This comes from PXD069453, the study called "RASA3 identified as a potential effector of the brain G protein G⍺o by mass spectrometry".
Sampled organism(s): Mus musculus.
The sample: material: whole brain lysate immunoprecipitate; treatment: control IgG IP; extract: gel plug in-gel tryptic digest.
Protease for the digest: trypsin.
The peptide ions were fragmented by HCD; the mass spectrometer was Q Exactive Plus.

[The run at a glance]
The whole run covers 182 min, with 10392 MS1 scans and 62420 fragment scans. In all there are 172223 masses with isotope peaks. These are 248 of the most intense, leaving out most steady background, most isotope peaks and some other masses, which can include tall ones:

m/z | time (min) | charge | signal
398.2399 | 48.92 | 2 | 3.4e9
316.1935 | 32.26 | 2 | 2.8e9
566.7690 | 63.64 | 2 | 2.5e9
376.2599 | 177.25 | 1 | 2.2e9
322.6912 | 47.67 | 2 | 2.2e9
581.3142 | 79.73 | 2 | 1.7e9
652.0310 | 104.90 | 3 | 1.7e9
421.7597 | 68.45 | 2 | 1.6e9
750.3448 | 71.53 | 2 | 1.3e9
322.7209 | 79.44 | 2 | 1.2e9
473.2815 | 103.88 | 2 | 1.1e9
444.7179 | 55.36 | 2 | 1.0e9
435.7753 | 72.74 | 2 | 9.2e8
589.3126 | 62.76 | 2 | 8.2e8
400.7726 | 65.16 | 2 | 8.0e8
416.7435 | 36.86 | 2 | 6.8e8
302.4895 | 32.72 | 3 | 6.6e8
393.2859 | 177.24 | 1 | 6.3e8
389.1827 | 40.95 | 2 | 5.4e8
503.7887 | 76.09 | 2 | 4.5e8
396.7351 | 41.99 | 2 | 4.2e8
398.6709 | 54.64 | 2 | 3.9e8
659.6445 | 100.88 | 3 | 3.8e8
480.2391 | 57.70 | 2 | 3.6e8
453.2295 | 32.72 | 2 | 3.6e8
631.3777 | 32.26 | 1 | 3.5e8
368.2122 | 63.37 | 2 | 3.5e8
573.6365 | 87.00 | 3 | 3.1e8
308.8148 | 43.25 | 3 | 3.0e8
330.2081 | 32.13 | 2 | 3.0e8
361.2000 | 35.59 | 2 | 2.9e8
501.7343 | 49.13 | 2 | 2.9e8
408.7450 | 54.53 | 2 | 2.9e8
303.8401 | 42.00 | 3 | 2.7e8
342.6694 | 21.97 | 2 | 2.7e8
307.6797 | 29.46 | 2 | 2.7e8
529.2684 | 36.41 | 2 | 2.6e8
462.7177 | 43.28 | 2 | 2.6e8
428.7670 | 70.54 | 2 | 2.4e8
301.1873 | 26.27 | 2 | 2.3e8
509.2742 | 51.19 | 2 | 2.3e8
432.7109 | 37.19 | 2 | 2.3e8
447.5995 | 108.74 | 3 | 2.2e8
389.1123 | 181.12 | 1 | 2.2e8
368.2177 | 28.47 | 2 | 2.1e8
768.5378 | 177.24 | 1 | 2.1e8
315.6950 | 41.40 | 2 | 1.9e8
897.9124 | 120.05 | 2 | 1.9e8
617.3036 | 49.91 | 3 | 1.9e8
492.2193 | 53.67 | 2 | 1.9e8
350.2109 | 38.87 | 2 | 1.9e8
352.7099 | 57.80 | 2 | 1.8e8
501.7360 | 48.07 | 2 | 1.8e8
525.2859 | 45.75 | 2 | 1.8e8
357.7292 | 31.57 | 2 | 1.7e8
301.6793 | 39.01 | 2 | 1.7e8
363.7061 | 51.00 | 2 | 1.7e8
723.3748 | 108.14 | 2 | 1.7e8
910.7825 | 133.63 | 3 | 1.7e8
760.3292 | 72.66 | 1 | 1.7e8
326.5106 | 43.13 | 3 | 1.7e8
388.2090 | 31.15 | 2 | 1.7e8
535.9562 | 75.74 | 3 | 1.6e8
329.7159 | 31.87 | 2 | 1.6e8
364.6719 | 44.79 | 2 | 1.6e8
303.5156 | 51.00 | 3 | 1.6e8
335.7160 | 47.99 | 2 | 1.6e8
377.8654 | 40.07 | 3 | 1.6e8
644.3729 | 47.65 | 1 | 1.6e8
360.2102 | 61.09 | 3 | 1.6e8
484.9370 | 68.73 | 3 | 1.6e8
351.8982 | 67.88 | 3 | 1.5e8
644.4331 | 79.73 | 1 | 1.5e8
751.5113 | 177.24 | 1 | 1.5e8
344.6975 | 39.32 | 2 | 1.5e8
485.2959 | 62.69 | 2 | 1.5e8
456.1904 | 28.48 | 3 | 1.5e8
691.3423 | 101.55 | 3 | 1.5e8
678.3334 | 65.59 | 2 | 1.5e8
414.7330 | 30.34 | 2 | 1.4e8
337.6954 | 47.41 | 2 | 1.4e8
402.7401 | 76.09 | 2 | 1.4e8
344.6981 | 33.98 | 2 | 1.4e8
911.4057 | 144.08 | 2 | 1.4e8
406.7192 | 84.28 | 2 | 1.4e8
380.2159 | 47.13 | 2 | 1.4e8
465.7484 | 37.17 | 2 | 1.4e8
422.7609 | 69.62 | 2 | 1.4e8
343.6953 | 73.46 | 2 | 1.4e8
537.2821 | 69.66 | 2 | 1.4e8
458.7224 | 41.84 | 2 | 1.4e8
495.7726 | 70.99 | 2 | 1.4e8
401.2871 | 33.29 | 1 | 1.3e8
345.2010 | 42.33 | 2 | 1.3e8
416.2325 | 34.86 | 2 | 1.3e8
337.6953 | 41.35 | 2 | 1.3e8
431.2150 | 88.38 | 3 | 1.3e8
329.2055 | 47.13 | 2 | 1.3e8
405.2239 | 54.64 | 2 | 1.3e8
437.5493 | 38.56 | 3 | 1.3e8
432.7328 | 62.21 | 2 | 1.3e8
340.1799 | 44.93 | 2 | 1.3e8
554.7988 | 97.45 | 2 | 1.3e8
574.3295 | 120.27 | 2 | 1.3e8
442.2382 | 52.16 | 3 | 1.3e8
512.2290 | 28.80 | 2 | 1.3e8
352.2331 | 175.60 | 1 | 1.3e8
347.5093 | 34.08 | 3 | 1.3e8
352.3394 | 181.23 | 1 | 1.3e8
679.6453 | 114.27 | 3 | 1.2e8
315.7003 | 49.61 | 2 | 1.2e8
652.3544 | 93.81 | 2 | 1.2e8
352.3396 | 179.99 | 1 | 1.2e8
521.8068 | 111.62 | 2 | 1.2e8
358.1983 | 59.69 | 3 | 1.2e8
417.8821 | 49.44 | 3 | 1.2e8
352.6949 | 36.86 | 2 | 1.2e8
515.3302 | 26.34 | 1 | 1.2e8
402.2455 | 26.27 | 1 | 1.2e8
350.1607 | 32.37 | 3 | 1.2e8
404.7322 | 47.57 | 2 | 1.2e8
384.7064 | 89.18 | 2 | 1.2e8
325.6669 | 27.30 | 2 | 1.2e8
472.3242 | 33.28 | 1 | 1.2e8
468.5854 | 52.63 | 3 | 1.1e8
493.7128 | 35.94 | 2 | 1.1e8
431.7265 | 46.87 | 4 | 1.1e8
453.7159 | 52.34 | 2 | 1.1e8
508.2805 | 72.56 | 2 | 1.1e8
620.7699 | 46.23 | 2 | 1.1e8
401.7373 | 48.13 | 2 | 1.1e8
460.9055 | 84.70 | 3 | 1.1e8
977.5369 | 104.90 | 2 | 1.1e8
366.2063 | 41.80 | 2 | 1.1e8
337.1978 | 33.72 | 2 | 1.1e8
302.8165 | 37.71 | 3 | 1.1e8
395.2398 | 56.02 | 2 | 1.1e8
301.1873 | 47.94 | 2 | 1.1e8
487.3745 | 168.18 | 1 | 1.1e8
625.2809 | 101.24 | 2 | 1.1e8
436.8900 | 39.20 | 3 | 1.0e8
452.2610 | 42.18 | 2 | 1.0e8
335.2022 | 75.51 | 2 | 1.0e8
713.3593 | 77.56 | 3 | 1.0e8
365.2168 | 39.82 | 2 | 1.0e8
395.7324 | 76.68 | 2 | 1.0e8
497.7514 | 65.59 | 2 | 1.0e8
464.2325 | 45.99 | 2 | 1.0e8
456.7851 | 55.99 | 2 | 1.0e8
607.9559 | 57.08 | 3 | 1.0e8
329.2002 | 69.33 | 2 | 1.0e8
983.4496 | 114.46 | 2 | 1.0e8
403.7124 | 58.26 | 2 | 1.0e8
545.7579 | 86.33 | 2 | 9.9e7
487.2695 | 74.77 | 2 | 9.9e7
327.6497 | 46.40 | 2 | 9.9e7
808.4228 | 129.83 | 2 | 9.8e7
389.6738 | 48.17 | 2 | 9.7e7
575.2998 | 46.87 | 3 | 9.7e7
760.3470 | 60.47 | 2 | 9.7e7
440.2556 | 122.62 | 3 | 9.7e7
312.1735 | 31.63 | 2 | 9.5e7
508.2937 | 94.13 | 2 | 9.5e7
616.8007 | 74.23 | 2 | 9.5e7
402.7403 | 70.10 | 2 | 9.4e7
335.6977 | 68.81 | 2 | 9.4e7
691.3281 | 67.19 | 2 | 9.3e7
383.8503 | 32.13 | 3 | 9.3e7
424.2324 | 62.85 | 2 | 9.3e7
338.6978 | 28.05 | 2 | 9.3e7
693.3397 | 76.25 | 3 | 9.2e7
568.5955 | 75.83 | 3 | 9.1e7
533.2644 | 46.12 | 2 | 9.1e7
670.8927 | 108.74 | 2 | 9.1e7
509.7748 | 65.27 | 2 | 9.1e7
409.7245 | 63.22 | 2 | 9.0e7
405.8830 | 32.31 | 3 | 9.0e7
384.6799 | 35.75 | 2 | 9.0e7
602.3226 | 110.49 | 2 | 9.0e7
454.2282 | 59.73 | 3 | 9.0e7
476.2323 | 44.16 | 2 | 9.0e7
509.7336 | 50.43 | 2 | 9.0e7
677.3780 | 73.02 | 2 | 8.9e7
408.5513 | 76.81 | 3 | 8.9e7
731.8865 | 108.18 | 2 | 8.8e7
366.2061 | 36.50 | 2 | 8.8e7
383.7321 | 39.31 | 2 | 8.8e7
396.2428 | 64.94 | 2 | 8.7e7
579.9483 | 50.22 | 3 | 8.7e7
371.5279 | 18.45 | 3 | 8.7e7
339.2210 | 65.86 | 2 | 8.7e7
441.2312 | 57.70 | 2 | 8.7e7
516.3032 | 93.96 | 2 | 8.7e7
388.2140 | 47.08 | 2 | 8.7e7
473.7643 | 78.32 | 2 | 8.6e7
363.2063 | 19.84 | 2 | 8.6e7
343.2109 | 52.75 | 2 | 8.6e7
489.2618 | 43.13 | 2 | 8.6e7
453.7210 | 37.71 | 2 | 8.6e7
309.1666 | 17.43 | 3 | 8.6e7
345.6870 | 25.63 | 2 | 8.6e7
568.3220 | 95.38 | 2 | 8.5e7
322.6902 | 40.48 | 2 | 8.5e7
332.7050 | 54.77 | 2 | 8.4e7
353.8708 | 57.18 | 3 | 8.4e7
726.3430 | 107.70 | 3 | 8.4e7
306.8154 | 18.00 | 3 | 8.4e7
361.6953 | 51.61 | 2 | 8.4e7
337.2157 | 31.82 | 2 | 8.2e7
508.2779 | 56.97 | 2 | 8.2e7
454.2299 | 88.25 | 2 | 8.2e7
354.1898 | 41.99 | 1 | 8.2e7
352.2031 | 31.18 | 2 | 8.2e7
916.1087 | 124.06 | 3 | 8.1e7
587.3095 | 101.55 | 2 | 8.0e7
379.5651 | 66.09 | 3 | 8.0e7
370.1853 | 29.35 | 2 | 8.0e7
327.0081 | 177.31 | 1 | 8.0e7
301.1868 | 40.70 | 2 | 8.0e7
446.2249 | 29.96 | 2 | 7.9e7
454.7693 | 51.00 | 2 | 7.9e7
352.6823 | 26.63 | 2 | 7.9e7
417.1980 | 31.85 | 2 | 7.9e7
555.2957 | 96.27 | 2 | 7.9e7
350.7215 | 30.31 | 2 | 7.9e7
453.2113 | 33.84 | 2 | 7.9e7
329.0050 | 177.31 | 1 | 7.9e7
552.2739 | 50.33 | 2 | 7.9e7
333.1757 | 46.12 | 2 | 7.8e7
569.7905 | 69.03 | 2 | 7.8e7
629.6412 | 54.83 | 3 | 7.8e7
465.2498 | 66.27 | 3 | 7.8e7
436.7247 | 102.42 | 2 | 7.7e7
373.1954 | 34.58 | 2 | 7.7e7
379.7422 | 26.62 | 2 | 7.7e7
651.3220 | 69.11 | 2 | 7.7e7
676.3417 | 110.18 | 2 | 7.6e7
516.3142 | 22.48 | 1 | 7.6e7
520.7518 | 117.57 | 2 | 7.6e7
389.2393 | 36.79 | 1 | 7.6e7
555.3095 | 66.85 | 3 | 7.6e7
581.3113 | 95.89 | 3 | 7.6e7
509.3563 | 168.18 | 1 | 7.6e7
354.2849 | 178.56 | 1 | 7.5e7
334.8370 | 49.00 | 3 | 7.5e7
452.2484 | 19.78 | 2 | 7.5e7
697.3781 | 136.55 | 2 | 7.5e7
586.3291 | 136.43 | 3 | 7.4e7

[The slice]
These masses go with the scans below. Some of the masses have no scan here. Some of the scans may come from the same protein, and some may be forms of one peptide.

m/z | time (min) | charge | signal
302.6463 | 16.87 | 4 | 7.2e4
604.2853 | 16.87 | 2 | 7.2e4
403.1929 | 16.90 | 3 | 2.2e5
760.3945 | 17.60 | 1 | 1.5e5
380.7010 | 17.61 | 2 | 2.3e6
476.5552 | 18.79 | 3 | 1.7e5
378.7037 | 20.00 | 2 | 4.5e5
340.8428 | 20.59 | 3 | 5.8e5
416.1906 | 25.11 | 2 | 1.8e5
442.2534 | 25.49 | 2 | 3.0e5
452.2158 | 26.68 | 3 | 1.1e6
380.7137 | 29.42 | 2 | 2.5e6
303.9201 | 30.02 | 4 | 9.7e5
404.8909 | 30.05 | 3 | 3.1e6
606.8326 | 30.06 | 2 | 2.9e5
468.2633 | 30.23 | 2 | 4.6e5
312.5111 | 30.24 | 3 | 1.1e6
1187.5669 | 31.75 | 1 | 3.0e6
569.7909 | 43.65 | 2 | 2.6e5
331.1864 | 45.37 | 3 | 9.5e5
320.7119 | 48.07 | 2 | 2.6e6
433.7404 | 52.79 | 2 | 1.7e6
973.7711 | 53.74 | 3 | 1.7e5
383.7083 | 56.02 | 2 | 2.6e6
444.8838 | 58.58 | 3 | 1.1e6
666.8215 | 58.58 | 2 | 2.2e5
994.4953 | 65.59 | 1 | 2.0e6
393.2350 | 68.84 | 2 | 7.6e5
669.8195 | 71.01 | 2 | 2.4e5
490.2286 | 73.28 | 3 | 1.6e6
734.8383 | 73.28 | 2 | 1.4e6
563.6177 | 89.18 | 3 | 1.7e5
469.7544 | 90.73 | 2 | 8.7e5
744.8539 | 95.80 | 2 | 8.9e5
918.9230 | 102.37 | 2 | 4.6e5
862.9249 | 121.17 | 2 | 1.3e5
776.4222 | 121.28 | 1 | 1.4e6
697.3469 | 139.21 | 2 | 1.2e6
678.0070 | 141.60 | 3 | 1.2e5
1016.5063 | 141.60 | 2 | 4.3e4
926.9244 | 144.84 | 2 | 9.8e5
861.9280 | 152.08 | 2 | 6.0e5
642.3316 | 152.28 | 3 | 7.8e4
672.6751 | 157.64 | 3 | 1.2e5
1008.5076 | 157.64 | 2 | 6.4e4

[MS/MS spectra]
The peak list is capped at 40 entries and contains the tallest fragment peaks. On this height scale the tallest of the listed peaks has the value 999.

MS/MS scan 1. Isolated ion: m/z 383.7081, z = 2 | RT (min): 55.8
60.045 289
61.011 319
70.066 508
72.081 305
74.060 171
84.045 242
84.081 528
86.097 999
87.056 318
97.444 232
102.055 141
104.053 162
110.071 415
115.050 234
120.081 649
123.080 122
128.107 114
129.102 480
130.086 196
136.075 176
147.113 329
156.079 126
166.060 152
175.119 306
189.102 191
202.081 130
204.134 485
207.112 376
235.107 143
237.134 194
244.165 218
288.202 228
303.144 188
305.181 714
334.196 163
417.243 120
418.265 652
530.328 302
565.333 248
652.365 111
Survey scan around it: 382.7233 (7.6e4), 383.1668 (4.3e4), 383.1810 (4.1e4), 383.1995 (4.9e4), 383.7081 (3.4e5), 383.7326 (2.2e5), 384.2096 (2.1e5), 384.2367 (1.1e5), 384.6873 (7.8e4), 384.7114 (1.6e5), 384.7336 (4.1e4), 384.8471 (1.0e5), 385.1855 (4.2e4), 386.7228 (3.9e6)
Peak identities: 147.113 y1 +K; 204.134 y2 +G; 305.181 y3 +T; 418.265 y4 +L; 565.333 y5 +F; 652.365 y6 +S; 115.050 b2 +GG; 202.081 b3 +S; 129.102 y1-18; 130.086 y1-17; 87.056 a2; 207.112 SF-28 internal; 235.107 SF internal; 60.045 imm S; 74.060 imm T; 84.081 imm K-17; 86.097 imm L/I; 120.081 imm F
First choice: GGSFLTGK
Probability correct: 95%
Protein: WD repeat-containing protein 7 (Wdr7, Q920I9)

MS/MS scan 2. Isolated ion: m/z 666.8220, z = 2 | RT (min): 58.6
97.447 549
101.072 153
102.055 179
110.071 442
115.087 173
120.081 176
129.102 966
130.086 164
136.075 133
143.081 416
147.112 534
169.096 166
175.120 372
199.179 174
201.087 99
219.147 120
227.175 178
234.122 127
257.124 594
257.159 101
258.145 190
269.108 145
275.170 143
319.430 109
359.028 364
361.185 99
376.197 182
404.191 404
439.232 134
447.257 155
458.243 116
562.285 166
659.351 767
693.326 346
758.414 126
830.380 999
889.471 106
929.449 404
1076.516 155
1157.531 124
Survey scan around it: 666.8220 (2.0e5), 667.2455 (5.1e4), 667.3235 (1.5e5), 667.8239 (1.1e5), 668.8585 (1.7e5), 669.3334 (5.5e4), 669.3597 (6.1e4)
Peak identities: 147.112 y1 +K; 275.170 y2 +Q; 447.257 y4 +TA; 562.285 y5 +D; 693.326 y6 +M; 830.380 y7 +H; 929.449 y8 +V; 1076.516 y9 +F; 143.081 b2 +AA; 257.124 b3 +N; 404.191 b4 +F; 129.102 y1-18; 130.086 y1-17; 257.159 y2-18; 258.145 y2-17; 115.087 a2; 376.197 a4; 269.108 HM internal; 361.185 NFV internal; 101.072 imm Q; 110.071 imm H; 120.081 imm F
First choice: AANFVHMDTAQK
Probability correct: 99%
Protein: Calcium/calmodulin-dependent protein kinase type IV (Camk4, P08414)

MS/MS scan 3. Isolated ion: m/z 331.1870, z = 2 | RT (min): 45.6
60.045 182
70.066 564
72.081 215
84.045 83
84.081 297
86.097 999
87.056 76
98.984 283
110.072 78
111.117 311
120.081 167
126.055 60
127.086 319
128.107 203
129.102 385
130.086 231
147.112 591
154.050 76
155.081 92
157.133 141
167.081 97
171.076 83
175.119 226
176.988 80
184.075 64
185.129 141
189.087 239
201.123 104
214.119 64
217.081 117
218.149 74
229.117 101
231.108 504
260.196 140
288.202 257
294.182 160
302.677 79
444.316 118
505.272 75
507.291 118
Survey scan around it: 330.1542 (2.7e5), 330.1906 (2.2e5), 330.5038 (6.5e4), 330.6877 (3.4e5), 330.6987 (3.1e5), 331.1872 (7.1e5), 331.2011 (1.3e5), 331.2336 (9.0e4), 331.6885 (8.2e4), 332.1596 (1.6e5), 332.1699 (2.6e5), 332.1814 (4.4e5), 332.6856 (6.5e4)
Peak identities: none
First choice: unassigned

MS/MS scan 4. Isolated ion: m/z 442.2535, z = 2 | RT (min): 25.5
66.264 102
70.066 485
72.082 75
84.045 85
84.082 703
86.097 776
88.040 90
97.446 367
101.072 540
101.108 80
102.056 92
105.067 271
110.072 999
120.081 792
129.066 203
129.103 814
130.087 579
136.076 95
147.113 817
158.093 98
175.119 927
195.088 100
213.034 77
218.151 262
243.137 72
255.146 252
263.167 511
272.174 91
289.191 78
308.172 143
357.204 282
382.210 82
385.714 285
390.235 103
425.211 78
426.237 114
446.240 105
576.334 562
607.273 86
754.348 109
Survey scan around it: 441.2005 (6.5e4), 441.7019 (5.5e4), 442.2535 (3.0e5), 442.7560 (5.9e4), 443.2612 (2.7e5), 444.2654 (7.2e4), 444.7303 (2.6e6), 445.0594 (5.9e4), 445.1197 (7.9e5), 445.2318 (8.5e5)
Peak identities: 147.113 y1 +K; 218.151 y2 +A; 289.191 y3 +A; 390.235 y4 +T; 576.334 y6 +SV; 357.204 y7^2 +H; 385.714 y8^2 +G; 308.172 b3 +LGH; 129.103 y1-18; 130.087 y1-17; 195.088 GH internal; 72.082 imm V; 84.082 imm K-17; 86.097 imm L/I; 101.108 imm K; 110.072 imm H
First choice: LGHSVTAAK
Probability correct: 99%
Protein: Sideroflexin-3 (Sfxn3, Q91V61)

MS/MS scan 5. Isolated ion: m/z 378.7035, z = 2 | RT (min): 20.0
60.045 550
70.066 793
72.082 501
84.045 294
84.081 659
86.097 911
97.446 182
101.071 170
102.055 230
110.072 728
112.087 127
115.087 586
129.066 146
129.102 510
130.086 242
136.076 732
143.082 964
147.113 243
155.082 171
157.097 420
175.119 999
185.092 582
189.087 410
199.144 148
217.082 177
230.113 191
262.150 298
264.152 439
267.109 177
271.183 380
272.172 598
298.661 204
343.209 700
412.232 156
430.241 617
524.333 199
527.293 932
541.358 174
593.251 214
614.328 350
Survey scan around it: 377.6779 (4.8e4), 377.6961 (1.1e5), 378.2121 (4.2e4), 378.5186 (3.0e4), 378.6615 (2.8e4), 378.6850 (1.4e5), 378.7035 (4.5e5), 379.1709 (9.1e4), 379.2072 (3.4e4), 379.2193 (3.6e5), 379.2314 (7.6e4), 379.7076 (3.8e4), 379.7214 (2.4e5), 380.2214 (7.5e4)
Peak identities: 175.119 y1 +R; 343.209 y3 +PA; 430.241 y4 +S; 527.293 y5 +P; 264.152 y5^2; 614.328 y6 +S; 143.082 b2 +AA; 230.113 b3 +S; 412.232 y4-18; 298.661 y6-18^2; 115.087 a2; 157.097 SP-28 internal; 185.092 SP internal; 60.045 imm S; 70.066 imm P; 112.087 imm R-17
First choice: AASPSPAR
Probability correct: 98%
Protein: Calmodulin-regulated spectrin-associated protein 3 (Camsap3, Q80VC9)

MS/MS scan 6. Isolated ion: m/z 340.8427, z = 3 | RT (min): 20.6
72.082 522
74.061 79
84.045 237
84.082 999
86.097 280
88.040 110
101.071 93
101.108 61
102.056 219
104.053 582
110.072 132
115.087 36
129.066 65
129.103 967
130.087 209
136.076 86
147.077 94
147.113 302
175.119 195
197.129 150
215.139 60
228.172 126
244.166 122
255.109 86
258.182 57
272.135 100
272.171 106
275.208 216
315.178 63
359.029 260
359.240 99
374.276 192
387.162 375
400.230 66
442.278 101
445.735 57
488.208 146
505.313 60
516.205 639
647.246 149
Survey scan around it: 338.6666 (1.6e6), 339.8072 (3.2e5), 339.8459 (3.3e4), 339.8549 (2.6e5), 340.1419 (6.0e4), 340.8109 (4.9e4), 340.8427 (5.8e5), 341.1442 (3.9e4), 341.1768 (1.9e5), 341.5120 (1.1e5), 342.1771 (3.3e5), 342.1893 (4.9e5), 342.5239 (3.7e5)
Peak identities: 147.113 y1 +K; 74.061 y1^2; 275.208 y2 +K; 374.276 y3 +V; 505.313 y4 +M; 272.135 b2 +DR; 387.162 b3 +D; 516.205 b4 +E; 647.246 b5 +M; 129.103 y1-18; 130.087 y1-17; 258.182 y2-17; 255.109 b2-17; 88.040 a1; 488.208 a4; 228.172 VK internal; 72.082 imm V; 84.045 imm E-18; 84.082 imm K-17; 101.108 imm K; 102.056 imm E; 104.053 imm M
First choice: DRDEMVKK
Probability correct: 99%
Protein: Plasma membrane calcium-transporting ATPase 2 (Atp2b2, Q9R0K7)

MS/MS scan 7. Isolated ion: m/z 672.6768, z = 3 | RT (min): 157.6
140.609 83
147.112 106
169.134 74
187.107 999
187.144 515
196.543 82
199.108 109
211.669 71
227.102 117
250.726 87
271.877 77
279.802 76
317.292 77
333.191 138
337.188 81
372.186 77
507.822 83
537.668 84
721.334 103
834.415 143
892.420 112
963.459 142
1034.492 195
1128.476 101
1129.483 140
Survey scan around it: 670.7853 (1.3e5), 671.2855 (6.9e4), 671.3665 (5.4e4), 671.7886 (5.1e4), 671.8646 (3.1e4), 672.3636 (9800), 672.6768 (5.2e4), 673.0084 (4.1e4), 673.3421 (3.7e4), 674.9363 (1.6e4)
Peak identities: 147.112 y1 +K; 333.191 y2 +W; 721.334 y5 +QEM; 834.415 y6 +L; 963.459 y7 +E; 1034.492 y8 +A; 187.144 a2
First choice: TLGTAAAGPELAELQEMWK
Probability correct: 90%
Protein: Spectrin beta chain (Sptbn2, Q68FG2)

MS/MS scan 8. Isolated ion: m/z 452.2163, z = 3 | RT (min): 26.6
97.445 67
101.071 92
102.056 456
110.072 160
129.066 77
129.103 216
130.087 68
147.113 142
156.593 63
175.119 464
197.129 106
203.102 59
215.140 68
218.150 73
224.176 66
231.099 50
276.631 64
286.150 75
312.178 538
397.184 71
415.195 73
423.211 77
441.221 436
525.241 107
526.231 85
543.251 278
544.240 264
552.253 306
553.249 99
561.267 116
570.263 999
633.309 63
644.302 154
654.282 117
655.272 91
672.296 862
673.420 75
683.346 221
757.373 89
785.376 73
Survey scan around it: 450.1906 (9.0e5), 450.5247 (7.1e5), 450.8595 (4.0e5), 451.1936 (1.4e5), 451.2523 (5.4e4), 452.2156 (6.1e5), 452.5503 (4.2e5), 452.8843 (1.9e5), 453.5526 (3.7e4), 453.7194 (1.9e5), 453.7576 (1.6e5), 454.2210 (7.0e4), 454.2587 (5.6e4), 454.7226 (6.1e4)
Peak identities: none
First choice: unassigned

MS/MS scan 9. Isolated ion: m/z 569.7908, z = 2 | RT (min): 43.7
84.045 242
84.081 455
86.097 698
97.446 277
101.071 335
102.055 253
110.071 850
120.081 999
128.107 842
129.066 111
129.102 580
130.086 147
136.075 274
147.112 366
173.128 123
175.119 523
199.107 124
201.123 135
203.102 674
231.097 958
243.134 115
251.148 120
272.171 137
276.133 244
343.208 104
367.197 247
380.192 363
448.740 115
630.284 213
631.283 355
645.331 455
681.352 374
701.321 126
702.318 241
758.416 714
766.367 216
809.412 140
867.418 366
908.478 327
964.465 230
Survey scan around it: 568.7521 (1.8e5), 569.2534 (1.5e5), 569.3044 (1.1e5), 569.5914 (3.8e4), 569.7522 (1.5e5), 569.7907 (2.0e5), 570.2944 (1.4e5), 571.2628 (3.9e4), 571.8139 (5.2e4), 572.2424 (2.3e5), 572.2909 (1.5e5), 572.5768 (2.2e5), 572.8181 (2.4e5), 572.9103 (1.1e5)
Peak identities: 147.112 y1 +K; 367.197 y3 +YG; 681.352 y6 +SVQ; 809.412 y7 +Q; 908.478 y8 +V; 231.097 b2 +TE; 129.102 y1-18; 130.086 y1-17; 203.102 a2; 84.045 imm E-18; 84.081 imm K-17; 101.071 imm Q; 102.055 imm E; 136.075 imm Y
First choice: TEVQSVQYGK
Probability correct: 99%
Protein: Tyrosine-protein phosphatase non-receptor type 4 (Ptpn4, Q9WU22)

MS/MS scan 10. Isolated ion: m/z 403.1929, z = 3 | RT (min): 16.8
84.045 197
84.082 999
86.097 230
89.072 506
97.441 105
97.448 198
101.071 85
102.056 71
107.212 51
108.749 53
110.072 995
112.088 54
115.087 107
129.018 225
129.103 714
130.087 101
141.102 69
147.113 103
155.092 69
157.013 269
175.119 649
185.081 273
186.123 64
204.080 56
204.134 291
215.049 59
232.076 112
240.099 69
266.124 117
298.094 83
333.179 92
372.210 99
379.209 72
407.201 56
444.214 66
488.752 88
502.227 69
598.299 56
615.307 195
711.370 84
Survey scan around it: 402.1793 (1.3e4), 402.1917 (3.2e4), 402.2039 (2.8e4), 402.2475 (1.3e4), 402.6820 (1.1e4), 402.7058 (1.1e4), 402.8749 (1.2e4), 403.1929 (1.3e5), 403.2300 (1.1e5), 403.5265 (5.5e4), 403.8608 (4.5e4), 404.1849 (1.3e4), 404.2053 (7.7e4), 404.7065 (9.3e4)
Peak identities: 147.113 y1 +K; 204.134 y2 +G; 333.179 y3 +E; 598.299 y5 +HQ; 711.370 y6 +L; 488.752 y8^2 +HQ; 232.076 b2 +AC(cam); 129.103 y1-18; 130.087 y1-17; 186.123 y2-18; 444.214 y4-17; 240.099 b4-18^2; 204.080 a2; 379.209 HQL internal; 84.045 imm E-18; 84.082 imm K-17; 86.097 imm L/I; 101.071 imm Q; 102.056 imm E; 110.072 imm H
First choice: AC(cam)HQLHQEGK
Probability correct: 99%
Protein: Aflatoxin B1 aldehyde reductase member 2 (Akr7a2, Q8CG76)

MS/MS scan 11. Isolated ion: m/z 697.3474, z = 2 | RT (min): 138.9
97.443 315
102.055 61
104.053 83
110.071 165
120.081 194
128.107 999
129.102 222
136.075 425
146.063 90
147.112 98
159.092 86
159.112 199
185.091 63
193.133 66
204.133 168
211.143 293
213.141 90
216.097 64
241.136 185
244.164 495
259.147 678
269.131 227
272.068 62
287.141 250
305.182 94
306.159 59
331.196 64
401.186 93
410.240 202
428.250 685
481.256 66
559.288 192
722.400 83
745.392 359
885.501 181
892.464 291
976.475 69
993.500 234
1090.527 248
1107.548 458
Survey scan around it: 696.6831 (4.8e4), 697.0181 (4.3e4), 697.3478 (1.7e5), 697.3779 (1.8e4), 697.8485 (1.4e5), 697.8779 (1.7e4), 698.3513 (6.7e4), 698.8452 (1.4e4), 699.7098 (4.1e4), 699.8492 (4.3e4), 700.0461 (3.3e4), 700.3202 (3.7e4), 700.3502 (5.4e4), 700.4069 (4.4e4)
Peak identities: 147.112 y1 +K; 244.164 y2 +P; 331.196 y3 +S; 428.250 y4 +P; 559.288 y5 +M; 745.392 y7 +SV; 892.464 y8 +F; 993.500 y9 +T; 1107.548 y10 +N; 287.141 b2 +(+26)-IM(ox); 401.186 b3 +N; 129.102 y1-18; 410.240 y4-18; 976.475 y9-17; 1090.527 y10-17; 269.131 b2-18; 259.147 a2; 185.091 PS internal; 216.097 NT internal; 104.053 imm M; 120.081 imm F
First choice: (+26)-IM(ox)NTFSVMPSPK
Probability correct: 85%
Lower-ranked matches: something unlisted (prob. 15%)
Protein: Tubulin beta-2A chain (Tubb2a, Q7TMM9) (or a close relative)

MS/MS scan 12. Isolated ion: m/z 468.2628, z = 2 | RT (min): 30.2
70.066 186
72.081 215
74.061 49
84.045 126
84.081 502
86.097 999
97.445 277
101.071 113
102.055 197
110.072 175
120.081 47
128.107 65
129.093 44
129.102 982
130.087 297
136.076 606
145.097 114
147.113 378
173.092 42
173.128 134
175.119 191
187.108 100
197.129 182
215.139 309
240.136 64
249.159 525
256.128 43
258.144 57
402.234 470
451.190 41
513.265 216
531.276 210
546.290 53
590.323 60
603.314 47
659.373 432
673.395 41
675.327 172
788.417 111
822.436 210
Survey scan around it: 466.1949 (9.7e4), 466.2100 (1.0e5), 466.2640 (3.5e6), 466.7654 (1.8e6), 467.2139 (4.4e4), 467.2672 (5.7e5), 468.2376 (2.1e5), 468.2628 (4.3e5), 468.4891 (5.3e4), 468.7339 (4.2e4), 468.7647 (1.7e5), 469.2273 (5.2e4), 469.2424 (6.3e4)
Peak identities: 147.113 y1 +K; 402.234 y4 +PSA; 531.276 y5 +E; 659.373 y6 +K; 822.436 y7 +Y; 129.102 y1-18; 130.087 y1-17; 513.265 y5-18; 249.159 a2; 240.136 KE-18 internal; 256.128 PSA internal; 258.144 KE internal; 70.066 imm P; 84.045 imm E-18; 84.081 imm K-17; 86.097 imm L/I; 102.055 imm E; 136.076 imm Y
First choice: LYKEPSAK
Probability correct: 99%
Protein: Calmodulin-regulated spectrin-associated protein 3 (Camsap3, Q80VC9) (or a close relative)

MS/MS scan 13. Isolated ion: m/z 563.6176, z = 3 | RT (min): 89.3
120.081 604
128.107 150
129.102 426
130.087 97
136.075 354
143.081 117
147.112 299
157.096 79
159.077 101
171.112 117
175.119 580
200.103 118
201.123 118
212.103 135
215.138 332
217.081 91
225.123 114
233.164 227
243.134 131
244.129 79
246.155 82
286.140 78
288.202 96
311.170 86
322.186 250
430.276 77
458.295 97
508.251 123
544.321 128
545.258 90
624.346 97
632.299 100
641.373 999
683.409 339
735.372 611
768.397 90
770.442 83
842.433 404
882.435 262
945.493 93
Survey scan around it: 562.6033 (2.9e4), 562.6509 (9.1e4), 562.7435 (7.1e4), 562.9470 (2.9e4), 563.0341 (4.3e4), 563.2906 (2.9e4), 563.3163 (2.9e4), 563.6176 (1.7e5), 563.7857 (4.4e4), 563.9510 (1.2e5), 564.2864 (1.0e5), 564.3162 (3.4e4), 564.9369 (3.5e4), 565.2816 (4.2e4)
Peak identities: 175.119 y1 +R; 246.155 y2 +A; 430.276 y4 +LA; 544.321 y5 +N; 641.373 y6 +P; 143.081 b2 +AA; 200.103 b3 +G; 624.346 y6-17
First choice: AAGALGSASSGSMPNLAAR
Probability correct: 90%
Protein: FERM domain-containing protein 4A (Frmd4a, Q8BIE6)

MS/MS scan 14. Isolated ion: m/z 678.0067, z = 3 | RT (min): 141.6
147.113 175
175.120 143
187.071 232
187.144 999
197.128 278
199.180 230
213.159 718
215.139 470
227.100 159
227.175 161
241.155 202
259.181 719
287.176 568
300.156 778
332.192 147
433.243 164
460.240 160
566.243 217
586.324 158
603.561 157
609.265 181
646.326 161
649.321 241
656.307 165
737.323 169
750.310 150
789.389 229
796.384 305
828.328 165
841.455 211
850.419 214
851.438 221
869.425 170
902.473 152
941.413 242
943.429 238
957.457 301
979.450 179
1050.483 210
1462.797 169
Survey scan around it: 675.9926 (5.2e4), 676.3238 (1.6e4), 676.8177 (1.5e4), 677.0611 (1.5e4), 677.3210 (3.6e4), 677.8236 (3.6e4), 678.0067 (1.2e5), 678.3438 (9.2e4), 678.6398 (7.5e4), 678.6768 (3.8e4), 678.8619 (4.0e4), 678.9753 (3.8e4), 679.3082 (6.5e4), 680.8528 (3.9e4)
Compared with scan 7, the neutral mass is about 15.99 Da heavier. Shared peaks include scan 7's y1. Shifted by that mass: scan 7's y5 to 737.323, y6 to 850.419, y7 to 979.450, y8 to 1050.483.
Peak identities: 147.113 y1 +K; 609.265 y4 +EM(ox)W; 737.323 y5 +Q; 850.419 y6 +L; 979.450 y7 +E; 1050.483 y8 +A; 215.139 b2 +TL; 586.324 b7; 869.425 b10 +GPE; 957.457 y18-17^2; 197.128 b2-18; 851.438 b10-18; 187.144 a2
First choice: TLGTAAAGPELAELQEM(ox)WK
Probability correct: 99%
Protein: Spectrin beta chain (Sptbn2, Q68FG2)

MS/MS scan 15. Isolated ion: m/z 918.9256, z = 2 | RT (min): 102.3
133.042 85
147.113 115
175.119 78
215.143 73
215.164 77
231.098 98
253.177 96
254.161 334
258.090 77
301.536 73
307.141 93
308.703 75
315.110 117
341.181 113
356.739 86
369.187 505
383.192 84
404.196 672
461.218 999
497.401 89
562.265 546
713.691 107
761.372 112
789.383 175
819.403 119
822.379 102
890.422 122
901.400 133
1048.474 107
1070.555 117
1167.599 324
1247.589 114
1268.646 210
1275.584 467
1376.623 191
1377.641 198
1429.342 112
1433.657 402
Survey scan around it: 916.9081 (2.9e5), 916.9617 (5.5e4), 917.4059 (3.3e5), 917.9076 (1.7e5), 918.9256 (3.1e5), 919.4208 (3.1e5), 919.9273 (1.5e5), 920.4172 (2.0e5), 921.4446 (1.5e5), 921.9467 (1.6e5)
Peak identities: none
First choice: not identified

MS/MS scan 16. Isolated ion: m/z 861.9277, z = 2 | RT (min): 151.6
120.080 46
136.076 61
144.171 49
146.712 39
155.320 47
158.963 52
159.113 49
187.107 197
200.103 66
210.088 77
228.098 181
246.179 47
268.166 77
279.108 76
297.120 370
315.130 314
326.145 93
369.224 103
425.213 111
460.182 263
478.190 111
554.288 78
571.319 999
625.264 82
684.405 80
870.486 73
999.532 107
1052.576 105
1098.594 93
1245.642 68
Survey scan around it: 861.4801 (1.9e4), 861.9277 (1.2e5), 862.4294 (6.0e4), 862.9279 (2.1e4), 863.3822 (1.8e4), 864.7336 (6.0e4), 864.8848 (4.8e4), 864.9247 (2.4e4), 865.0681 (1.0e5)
Peak identities: 246.179 y2 +VK; 571.319 y5 +PNN; 684.405 y6 +I; 870.486 y7 +W; 999.532 y8 +E; 1098.594 y9 +V; 1245.642 y10 +F; 228.098 b2 +(+26)-NS; 315.130 b3 +S; 478.190 b4 +Y; 625.264 b5 +F; 554.288 y5-17; 210.088 b2-18; 297.120 b3-18; 460.182 b4-18; 200.103 a2; 326.145 PNN internal; 425.213 PNNV internal; 120.080 imm F; 136.076 imm Y
First choice: (+26)-NSSYFVEWIPNNVK
Probability correct: 90%
Protein: Tubulin beta-2A chain (Tubb2a, Q7TMM9) (or a close relative)

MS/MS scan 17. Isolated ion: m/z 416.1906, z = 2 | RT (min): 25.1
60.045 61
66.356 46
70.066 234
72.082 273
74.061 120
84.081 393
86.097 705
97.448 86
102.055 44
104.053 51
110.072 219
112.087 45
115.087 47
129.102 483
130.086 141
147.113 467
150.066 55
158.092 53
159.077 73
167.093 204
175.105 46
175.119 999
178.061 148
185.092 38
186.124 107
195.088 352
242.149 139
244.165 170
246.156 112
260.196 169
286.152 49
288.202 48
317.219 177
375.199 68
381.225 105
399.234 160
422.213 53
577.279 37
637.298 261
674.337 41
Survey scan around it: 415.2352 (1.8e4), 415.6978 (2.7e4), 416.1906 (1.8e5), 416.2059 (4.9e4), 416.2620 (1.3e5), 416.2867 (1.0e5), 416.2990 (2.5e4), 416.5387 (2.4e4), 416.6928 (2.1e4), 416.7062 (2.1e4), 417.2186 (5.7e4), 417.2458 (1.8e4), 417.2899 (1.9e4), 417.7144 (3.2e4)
Peak identities: 175.119 y1 +R; 246.156 y2 +A; 375.199 y3 +E; 637.298 y5 +FD; 195.088 b2 +GH; 158.092 y1-17; 167.093 a2; 102.055 imm E; 110.072 imm H; 112.087 imm R-17
First choice: GHFDEAR
Probability correct: 95%
Protein: Tetratricopeptide repeat protein 7B (Ttc7b, E9Q6P5)

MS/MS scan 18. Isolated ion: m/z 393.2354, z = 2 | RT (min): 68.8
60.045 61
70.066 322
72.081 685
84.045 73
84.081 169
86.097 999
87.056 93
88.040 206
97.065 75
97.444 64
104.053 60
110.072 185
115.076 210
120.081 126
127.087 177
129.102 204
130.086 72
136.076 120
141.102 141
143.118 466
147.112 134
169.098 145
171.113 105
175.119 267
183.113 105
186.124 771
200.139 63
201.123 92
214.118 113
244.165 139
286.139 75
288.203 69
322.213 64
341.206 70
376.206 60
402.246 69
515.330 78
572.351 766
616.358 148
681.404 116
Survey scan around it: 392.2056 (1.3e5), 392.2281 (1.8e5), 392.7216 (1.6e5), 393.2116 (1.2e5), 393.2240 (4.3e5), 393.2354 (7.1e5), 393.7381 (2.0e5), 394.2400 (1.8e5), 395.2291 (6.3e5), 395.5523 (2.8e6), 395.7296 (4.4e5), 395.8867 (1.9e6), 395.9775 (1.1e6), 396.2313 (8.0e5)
Peak identities: 175.119 y1 +R; 288.203 y2 +L; 402.246 y3 +N; 515.330 y4 +L; 572.351 y5 +G; 214.118 b2 +NV; 87.056 a1; 186.124 a2; 143.118 GL-28 internal; 171.113 GL internal; 72.081 imm V; 86.097 imm L/I
First choice: NVGLNLR
Probability correct: 99%
Protein: Protein-tyrosine kinase 2-beta (Ptk2b, Q9QVP9)

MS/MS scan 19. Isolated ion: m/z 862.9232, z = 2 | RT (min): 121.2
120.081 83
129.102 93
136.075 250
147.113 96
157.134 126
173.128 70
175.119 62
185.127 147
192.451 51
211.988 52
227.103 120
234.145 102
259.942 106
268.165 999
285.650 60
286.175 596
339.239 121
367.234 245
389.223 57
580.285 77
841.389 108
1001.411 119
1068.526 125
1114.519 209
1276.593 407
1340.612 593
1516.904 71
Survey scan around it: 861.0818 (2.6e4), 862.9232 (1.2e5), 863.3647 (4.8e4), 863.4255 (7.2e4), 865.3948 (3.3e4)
Peak identities: 147.113 y1 +K; 234.145 y2 +S; 1001.411 y8; 1114.519 y9 +L; 1340.612 y11 +PE; 185.127 b2 +AL; 286.175 b3 +T; 129.102 y1-18; 268.165 b3-18; 367.234 b4-18; 157.134 a2; 227.103 PE internal; 120.081 imm F
First choice: ALTVPELTQQ(deam)M(ox)FDSK
Probability correct: 50%
Lower-ranked matches: ALTVPELTQ(deam)QM(ox)FDSK (prob. 45%)
Protein: Tubulin beta-2A chain (Tubb2a, Q7TMM9) (or a close relative)

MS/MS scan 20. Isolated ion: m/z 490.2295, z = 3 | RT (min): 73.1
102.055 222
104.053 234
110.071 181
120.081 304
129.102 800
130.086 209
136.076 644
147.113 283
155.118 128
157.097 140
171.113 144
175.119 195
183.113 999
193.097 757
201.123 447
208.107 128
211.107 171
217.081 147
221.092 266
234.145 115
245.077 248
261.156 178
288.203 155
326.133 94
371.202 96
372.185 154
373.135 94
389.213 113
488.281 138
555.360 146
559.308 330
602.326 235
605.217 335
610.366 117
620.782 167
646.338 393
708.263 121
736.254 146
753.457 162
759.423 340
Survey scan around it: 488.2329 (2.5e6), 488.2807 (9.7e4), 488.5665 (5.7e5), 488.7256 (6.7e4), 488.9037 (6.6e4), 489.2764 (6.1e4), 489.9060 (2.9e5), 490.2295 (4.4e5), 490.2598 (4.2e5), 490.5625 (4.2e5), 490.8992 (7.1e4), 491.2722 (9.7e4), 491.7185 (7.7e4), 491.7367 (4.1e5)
Peak identities: 147.113 y1 +K; 261.156 y2 +N; 389.213 y3 +Q; 488.281 y4 +V; 602.326 y5 +N; 620.782 y10^2; 129.102 y1-18; 130.086 y1-17; 371.202 y3-18; 372.185 y3-17; 211.107 b2-18; 605.217 b5-18; 736.254 b6-18; 102.055 a1; 201.123 a2; 104.053 imm M
First choice: EVDEQMLNVQNK plus a sodium ion in place of a proton (+21.982 Da), site not determined
Probability correct: 90%
Protein: Tubulin beta-2A chain (Tubb2a, Q7TMM9) (or a close relative)

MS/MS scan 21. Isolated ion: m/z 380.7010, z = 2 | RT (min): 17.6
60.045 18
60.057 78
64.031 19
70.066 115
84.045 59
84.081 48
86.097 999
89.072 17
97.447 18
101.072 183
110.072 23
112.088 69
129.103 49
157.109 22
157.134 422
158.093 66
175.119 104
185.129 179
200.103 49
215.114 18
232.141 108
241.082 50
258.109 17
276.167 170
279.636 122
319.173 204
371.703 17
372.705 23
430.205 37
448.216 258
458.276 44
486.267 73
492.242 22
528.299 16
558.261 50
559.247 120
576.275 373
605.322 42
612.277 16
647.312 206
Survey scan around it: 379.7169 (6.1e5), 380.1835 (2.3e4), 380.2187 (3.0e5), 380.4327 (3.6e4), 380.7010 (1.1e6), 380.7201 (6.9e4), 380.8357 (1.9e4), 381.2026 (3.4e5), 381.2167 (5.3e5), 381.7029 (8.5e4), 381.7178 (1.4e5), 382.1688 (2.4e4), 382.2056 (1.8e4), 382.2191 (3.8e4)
Peak identities: 175.119 y1 +R; 232.141 y2 +G; 319.173 y3 +S; 448.216 y4 +E; 576.275 y5 +Q; 647.312 y6 +A; 185.129 b2 +LA; 157.109 y1-18; 158.093 y1-17; 215.114 y2-17; 430.205 y4-18; 558.261 y5-18; 559.247 y5-17; 279.636 y5-18^2; 157.134 a2; 200.103 AQ internal; 258.109 QE internal; 60.045 imm S; 84.045 imm E-18; 86.097 imm L/I; 101.072 imm Q; 112.088 imm R-17
First choice: LAQESGR
Probability correct: 99%
Protein: Isocitrate dehydrogenase [NAD] subunit gamma 1, mitochondrial (Idh3g, P70404)

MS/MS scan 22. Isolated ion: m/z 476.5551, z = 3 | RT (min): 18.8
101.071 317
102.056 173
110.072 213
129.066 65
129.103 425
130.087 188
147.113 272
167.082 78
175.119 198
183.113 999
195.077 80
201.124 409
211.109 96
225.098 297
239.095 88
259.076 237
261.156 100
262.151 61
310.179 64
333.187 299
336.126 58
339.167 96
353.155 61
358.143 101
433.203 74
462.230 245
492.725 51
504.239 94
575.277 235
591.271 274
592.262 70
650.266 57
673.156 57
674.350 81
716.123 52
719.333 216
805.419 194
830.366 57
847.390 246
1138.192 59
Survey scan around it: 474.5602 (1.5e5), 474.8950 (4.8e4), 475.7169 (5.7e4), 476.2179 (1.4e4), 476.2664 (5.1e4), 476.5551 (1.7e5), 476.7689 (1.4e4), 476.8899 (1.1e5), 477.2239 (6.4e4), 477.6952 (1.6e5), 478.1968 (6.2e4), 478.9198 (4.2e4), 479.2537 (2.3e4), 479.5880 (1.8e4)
Peak identities: 175.119 y1 +R; 262.151 y2 +S; 333.187 y3 +A; 462.230 y4 +E; 591.271 y5 +E; 719.333 y6 +Q; 847.390 y7 +Q; 492.725 y8^2 +H; 830.366 y7-17; 211.109 b2-18; 339.167 b3-18; 102.056 a1; 201.124 a2; 353.155 QSH internal; 101.071 imm Q; 110.072 imm H
First choice: EVQSHQQEEASR
Probability correct: 99%
Protein: Coiled-coil domain containing 92B (Ccdc92b, Q5SUE3)

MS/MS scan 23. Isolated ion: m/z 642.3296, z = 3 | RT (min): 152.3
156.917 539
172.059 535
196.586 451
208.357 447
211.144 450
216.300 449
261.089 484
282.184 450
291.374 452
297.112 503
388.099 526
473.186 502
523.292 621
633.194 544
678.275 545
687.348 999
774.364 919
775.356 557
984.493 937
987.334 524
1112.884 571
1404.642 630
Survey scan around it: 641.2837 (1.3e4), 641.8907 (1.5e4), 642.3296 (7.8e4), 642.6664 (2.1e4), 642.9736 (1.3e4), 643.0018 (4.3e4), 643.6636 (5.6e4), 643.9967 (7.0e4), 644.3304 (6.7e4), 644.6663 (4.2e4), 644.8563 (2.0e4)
Peak identities: 687.348 y7; 774.364 y8 +S; 984.493 y10 +PL; 523.292 b5
First choice: (pyro)-QLANITM(ox)GLPLSPAADSAR
Probability correct: 60%
Lower-ranked matches: something unlisted (prob. 40%)
Protein: WD repeat-containing protein 7 (Wdr7, Q920I9), if the peptide is right

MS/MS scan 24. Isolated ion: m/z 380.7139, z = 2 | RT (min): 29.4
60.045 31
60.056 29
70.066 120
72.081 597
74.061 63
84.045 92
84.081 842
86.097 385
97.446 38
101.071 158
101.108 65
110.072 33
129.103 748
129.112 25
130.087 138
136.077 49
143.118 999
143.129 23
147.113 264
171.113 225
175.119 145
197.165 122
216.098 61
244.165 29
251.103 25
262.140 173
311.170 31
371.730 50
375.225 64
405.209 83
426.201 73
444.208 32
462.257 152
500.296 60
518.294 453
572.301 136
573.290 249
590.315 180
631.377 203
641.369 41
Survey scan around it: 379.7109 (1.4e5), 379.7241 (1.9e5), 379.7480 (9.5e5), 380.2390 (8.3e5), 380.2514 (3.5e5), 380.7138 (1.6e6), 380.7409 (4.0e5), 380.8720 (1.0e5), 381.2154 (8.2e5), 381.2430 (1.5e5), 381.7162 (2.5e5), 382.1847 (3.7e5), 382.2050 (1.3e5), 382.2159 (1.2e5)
Peak identities: 147.113 y1 +K; 262.140 y2 +D; 375.225 y3 +L; 462.257 y4 +S; 590.315 y5 +Q; 171.113 b2 +AV; 129.103 y1-18; 130.087 y1-17; 572.301 y5-18; 573.290 y5-17; 143.118 a2; 216.098 QS internal; 444.208 QSLD internal; 60.045 imm S; 72.081 imm V; 84.045 imm Q-17; 84.081 imm K-17; 86.097 imm L/I; 101.071 imm Q; 101.108 imm K
First choice: AVQSLDK
Probability correct: 99%
Protein: Actin-related protein 2/3 complex subunit 5 (Arpc5, Q9CPW4)

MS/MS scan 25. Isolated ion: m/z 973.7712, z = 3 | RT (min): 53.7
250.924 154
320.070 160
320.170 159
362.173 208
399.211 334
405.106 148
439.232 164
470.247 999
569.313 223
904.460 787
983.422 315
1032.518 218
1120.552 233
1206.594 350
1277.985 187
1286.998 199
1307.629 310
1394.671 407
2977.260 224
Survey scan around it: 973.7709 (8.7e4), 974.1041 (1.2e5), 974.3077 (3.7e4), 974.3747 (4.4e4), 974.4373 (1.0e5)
Peak identities: 399.211 y3 +HSR; 470.247 y4 +A; 569.313 y5 +V; 904.460 y8 +STF; 1032.518 y9 +Q; 1206.594 y11 +SS; 1307.629 y12 +T; 1394.671 y13 +S; 439.232 b4; 320.170 b3-18
First choice: LSHTSSTSSDSGSQYSTSSQSTFVAHSR
Probability correct: 90%
Protein: FERM domain-containing protein 4A (Frmd4a, Q8BIE6)

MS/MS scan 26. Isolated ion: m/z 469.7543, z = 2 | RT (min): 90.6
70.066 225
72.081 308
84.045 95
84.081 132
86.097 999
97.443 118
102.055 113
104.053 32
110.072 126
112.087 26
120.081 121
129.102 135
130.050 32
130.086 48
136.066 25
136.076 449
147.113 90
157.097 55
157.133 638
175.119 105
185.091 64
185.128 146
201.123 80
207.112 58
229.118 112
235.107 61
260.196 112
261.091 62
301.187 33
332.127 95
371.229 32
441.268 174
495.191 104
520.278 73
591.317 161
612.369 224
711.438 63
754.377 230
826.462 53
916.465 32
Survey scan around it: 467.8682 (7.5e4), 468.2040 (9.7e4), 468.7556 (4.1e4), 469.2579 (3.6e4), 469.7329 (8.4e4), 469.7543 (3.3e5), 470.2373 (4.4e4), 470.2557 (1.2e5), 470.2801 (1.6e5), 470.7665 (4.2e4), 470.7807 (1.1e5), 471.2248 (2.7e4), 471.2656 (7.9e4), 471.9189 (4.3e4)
Peak identities: 147.113 y1 +K; 260.196 y2 +I; 520.278 y4 +ME; 591.317 y5 +A; 754.377 y6 +Y; 185.128 b2 +AL; 129.102 y1-18; 130.086 y1-17; 371.229 y3-18; 157.133 a2; 207.112 YA-28 internal; 235.107 YA internal; 261.091 ME internal; 332.127 AME internal; 495.191 YAME internal; 84.045 imm E-18; 84.081 imm K-17; 86.097 imm L/I; 102.055 imm E; 104.053 imm M; 136.076 imm Y
First choice: ALYAMEIK
Probability correct: 90%
Protein: Palmdelphin (Palmd, Q9JHU2)

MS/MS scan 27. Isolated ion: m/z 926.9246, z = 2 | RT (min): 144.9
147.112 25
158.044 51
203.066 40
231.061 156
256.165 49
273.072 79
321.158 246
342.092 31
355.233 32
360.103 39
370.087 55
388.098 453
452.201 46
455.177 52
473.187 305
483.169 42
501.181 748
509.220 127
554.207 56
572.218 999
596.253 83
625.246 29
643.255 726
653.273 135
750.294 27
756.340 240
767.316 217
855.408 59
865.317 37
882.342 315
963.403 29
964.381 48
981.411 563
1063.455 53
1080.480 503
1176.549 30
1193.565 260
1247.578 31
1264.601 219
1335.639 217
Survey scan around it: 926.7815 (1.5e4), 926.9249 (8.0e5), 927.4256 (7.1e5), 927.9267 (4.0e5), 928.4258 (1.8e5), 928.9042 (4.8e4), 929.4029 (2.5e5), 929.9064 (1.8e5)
Peak identities: none
First choice: not identified

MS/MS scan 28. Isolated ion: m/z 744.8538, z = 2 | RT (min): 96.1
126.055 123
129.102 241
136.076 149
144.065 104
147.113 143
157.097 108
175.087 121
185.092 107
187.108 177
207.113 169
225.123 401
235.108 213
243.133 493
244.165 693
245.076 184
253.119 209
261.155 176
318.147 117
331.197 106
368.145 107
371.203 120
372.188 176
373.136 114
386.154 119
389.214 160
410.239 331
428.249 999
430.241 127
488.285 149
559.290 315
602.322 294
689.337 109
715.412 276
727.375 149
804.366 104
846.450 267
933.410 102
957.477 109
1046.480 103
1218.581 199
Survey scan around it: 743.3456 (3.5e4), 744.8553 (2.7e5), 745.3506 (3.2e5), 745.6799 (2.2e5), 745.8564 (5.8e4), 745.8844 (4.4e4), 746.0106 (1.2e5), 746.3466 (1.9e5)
Against scan 20, the neutral mass is about 20.03 Da heavier. Recurring here: that scan's y1, y2, y3, y4 and y5.
Peak identities: 147.113 y1 +K; 261.155 y2 +N; 389.214 y3 +Q; 488.285 y4 +V; 602.322 y5 +N; 715.412 y6 +L; 846.450 y7 +M; 1218.581 y10 +DEQ; 386.154 b3 +(ac)-EVD; 129.102 y1-18; 371.203 y3-18; 372.188 y3-17; 957.477 y8-17; 253.119 b2-18; 368.145 b3-18; 144.065 a1; 243.133 a2; 373.136 DEQ internal
First choice: (ac)-EVDEQMLNVQNK
Probability correct: 70%
Lower-ranked matches: something unlisted (prob. 30%)
Protein: Tubulin beta-2A chain (Tubb2a, Q7TMM9) (or a close relative), if the peptide is right

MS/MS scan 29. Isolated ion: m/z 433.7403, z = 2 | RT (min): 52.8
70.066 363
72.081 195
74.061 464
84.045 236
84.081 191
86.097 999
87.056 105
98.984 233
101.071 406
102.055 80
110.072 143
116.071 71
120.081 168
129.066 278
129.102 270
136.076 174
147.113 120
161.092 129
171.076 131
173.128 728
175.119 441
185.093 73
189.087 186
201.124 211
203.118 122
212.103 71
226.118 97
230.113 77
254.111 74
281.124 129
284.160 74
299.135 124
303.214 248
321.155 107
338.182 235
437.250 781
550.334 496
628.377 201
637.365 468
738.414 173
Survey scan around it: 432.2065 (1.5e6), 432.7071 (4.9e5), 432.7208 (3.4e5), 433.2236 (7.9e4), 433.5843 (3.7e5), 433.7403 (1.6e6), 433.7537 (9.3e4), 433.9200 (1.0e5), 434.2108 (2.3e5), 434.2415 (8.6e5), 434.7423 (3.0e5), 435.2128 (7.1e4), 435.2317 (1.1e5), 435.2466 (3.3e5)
Peak identities: 175.119 y1 +R; 338.182 y2 +Y; 437.250 y3 +V; 550.334 y4 +I; 637.365 y5 +S; 738.414 y6 +T; 129.066 b2 +GA; 230.113 b3 +T; 321.155 y2-17; 212.103 b3-18; 299.135 b4-18; 101.071 a2; 161.092 TS-28 internal; 171.076 TS-18 internal; 173.128 SI-28 internal; 189.087 TS internal; 201.124 SI internal; 72.081 imm V; 74.061 imm T; 86.097 imm L/I; 136.076 imm Y
First choice: GATSIVYR
Probability correct: 99%
Protein: Calcium/calmodulin-dependent protein kinase type IV (Camk4, P08414)

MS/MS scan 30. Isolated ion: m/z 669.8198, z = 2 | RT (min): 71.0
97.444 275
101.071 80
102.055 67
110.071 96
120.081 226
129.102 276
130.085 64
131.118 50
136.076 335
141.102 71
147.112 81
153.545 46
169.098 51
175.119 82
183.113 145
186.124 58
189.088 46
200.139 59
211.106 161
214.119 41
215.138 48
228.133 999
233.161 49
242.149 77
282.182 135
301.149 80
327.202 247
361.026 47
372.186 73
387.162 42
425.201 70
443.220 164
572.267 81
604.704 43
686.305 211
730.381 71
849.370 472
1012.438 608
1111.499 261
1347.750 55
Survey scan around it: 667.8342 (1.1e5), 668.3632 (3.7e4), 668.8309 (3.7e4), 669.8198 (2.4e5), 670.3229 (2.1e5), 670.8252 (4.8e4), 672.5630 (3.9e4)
Peak identities: 147.112 y1 +K; 301.149 y3 +GN(-nh3); 372.186 y4 +A; 443.220 y5 +A; 572.267 y6 +E; 686.305 y7 +N; 849.370 y8 +Y; 1012.438 y9 +Y; 1111.499 y10 +V; 228.133 b2 +IN; 327.202 b3 +V; 129.102 y1-18; 130.085 y1-17; 211.106 b2-17; 200.139 a2; 186.124 NV-28 internal; 214.119 NV internal; 102.055 imm E; 136.076 imm Y
First choice: INVYYNEAAGN(-nh3)K
Probability correct: 75%
Lower-ranked matches: something unlisted (prob. 25%)
Protein: Tubulin beta-2A chain (Tubb2a, Q7TMM9), if the peptide is right

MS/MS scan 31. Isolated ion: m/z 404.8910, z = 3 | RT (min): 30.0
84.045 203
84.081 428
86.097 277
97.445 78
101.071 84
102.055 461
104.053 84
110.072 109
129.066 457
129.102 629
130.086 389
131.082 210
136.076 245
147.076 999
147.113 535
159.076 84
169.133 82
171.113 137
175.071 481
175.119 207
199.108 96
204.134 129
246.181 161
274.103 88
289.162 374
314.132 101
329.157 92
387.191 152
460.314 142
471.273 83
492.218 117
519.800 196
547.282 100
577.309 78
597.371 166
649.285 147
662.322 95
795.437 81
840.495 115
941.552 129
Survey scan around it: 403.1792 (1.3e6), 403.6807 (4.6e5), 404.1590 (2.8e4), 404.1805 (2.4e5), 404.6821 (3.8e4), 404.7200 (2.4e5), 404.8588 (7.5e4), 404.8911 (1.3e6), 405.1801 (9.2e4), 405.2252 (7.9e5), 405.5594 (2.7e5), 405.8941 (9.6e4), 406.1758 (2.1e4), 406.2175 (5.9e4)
Peak identities: 147.113 y1 +K; 246.181 y2 +V; 460.314 y4 +TL; 597.371 y5 +H; 840.495 y7 +DK; 471.273 y8^2 +T; 519.800 y9^2 +P; 175.071 b2 +SS; 129.102 y1-18; 130.086 y1-17; 147.076 a2; 171.113 PT-28 internal; 199.108 PT internal; 314.132 PTD internal; 84.081 imm K-17; 86.097 imm L/I; 110.072 imm H
First choice: SSPTDKHTLVK
Probability correct: 99%
Protein: Plasma membrane calcium-transporting ATPase 2 (Atp2b2, Q9R0K7) (or a close relative)

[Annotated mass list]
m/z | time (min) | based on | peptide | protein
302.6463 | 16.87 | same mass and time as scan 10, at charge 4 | AC(cam)HQLHQEGK | Akr7a2
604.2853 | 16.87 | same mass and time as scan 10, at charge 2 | AC(cam)HQLHQEGK | Akr7a2
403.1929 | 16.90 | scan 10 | AC(cam)HQLHQEGK | Akr7a2
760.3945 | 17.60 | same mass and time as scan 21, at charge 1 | LAQESGR | Idh3g
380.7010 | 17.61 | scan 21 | LAQESGR | Idh3g
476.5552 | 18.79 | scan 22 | EVQSHQQEEASR | Ccdc92b
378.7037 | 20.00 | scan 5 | AASPSPAR | Camsap3
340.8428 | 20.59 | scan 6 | DRDEMVKK | Atp2b2
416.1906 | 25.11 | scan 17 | GHFDEAR | Ttc7b
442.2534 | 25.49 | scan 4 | LGHSVTAAK | Sfxn3
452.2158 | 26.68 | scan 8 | unknown | -
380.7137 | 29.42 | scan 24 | AVQSLDK | Arpc5
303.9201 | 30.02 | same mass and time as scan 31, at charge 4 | SSPTDKHTLVK | Atp2b2 (or a close relative)
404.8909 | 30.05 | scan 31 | SSPTDKHTLVK | Atp2b2 (or a close relative)
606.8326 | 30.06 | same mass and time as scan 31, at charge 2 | SSPTDKHTLVK | Atp2b2 (or a close relative)
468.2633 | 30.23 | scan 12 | LYKEPSAK | Camsap3 (or a close relative)
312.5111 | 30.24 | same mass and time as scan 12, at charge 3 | LYKEPSAK | Camsap3 (or a close relative)
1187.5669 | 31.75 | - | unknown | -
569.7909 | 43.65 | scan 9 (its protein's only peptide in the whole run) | TEVQSVQYGK | Ptpn4 (rests on one peptide)
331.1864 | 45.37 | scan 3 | unknown | -
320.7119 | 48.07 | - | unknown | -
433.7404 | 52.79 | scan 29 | GATSIVYR | Camk4
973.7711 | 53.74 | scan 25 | LSHTSSTSSDSGSQYSTSSQSTFVAHSR | Frmd4a
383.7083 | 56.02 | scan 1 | GGSFLTGK | Wdr7
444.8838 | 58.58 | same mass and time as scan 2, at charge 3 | AANFVHMDTAQK | Camk4
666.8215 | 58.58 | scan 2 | AANFVHMDTAQK | Camk4
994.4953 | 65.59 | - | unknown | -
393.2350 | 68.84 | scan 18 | NVGLNLR | Ptk2b
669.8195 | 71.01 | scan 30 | INVYYNEAAGN(-nh3)K (uncertain) | Tubb2a, if the peptide is right
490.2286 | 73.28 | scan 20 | EVDEQMLNVQNK with a sodium ion in place of a proton (+21.982 Da); the site is not settled | Tubb2a (or a close relative)
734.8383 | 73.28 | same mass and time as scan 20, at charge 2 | EVDEQMLNVQNK with a sodium ion in place of a proton (+21.982 Da); the site is not settled | Tubb2a (or a close relative)
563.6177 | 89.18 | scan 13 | AAGALGSASSGSMPNLAAR | Frmd4a
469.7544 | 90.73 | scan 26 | ALYAMEIK | Palmd
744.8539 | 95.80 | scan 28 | (ac)-EVDEQMLNVQNK (uncertain) | Tubb2a (or a close relative), if the peptide is right
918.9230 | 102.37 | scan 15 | unknown | -
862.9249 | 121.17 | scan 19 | ALTVPELTQQ(deam)M(ox)FDSK (site uncertain) | Tubb2a (or a close relative)
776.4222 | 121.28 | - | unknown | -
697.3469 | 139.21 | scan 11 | (+26)-IM(ox)NTFSVMPSPK | Tubb2a (or a close relative)
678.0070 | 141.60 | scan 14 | TLGTAAAGPELAELQEM(ox)WK | Sptbn2
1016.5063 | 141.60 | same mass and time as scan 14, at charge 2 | TLGTAAAGPELAELQEM(ox)WK | Sptbn2
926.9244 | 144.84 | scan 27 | unknown | -
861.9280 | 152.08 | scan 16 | (+26)-NSSYFVEWIPNNVK | Tubb2a (or a close relative)
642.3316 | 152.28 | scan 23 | (pyro)-QLANITM(ox)GLPLSPAADSAR (uncertain) | Wdr7, if the peptide is right
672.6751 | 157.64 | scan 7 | TLGTAAAGPELAELQEMWK | Sptbn2
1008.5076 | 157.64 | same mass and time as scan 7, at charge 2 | TLGTAAAGPELAELQEMWK | Sptbn2

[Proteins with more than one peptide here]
- Scans 2 and 29: 2 peptides of Calcium/calmodulin-dependent protein kinase type IV (Camk4, P08414). These scans cover residues 51-58 and 300-311 of its 469 residues.
- Scans 5 and 12: 2 peptides of Calmodulin-regulated spectrin-associated protein 3 (Camsap3, Q80VC9). These scans cover residues 752-759 and 1115-1122 of its 1252 residues. 1 of the peptides could also come from a close relative.
- Scans 6 and 31: 2 peptides of Plasma membrane calcium-transporting ATPase 2 (Atp2b2, Q9R0K7). These scans cover residues 607-614 and 746-756 of its 1198 residues. 1 of the peptides could also come from a close relative.
- Scans 11, 16, 19 and 20: 4 peptides of Tubulin beta-2A chain (Tubb2a, Q7TMM9). These scans cover residues 163-174, 283-297 and 325-350 of its 445 residues. Each could also come from a close relative. Scans 28 and 30 may belong here too.
- Scans 13 and 25: 2 peptides of FERM domain-containing protein 4A (Frmd4a, Q8BIE6). These scans cover residues 774-792 and 926-953 of its 1020 residues.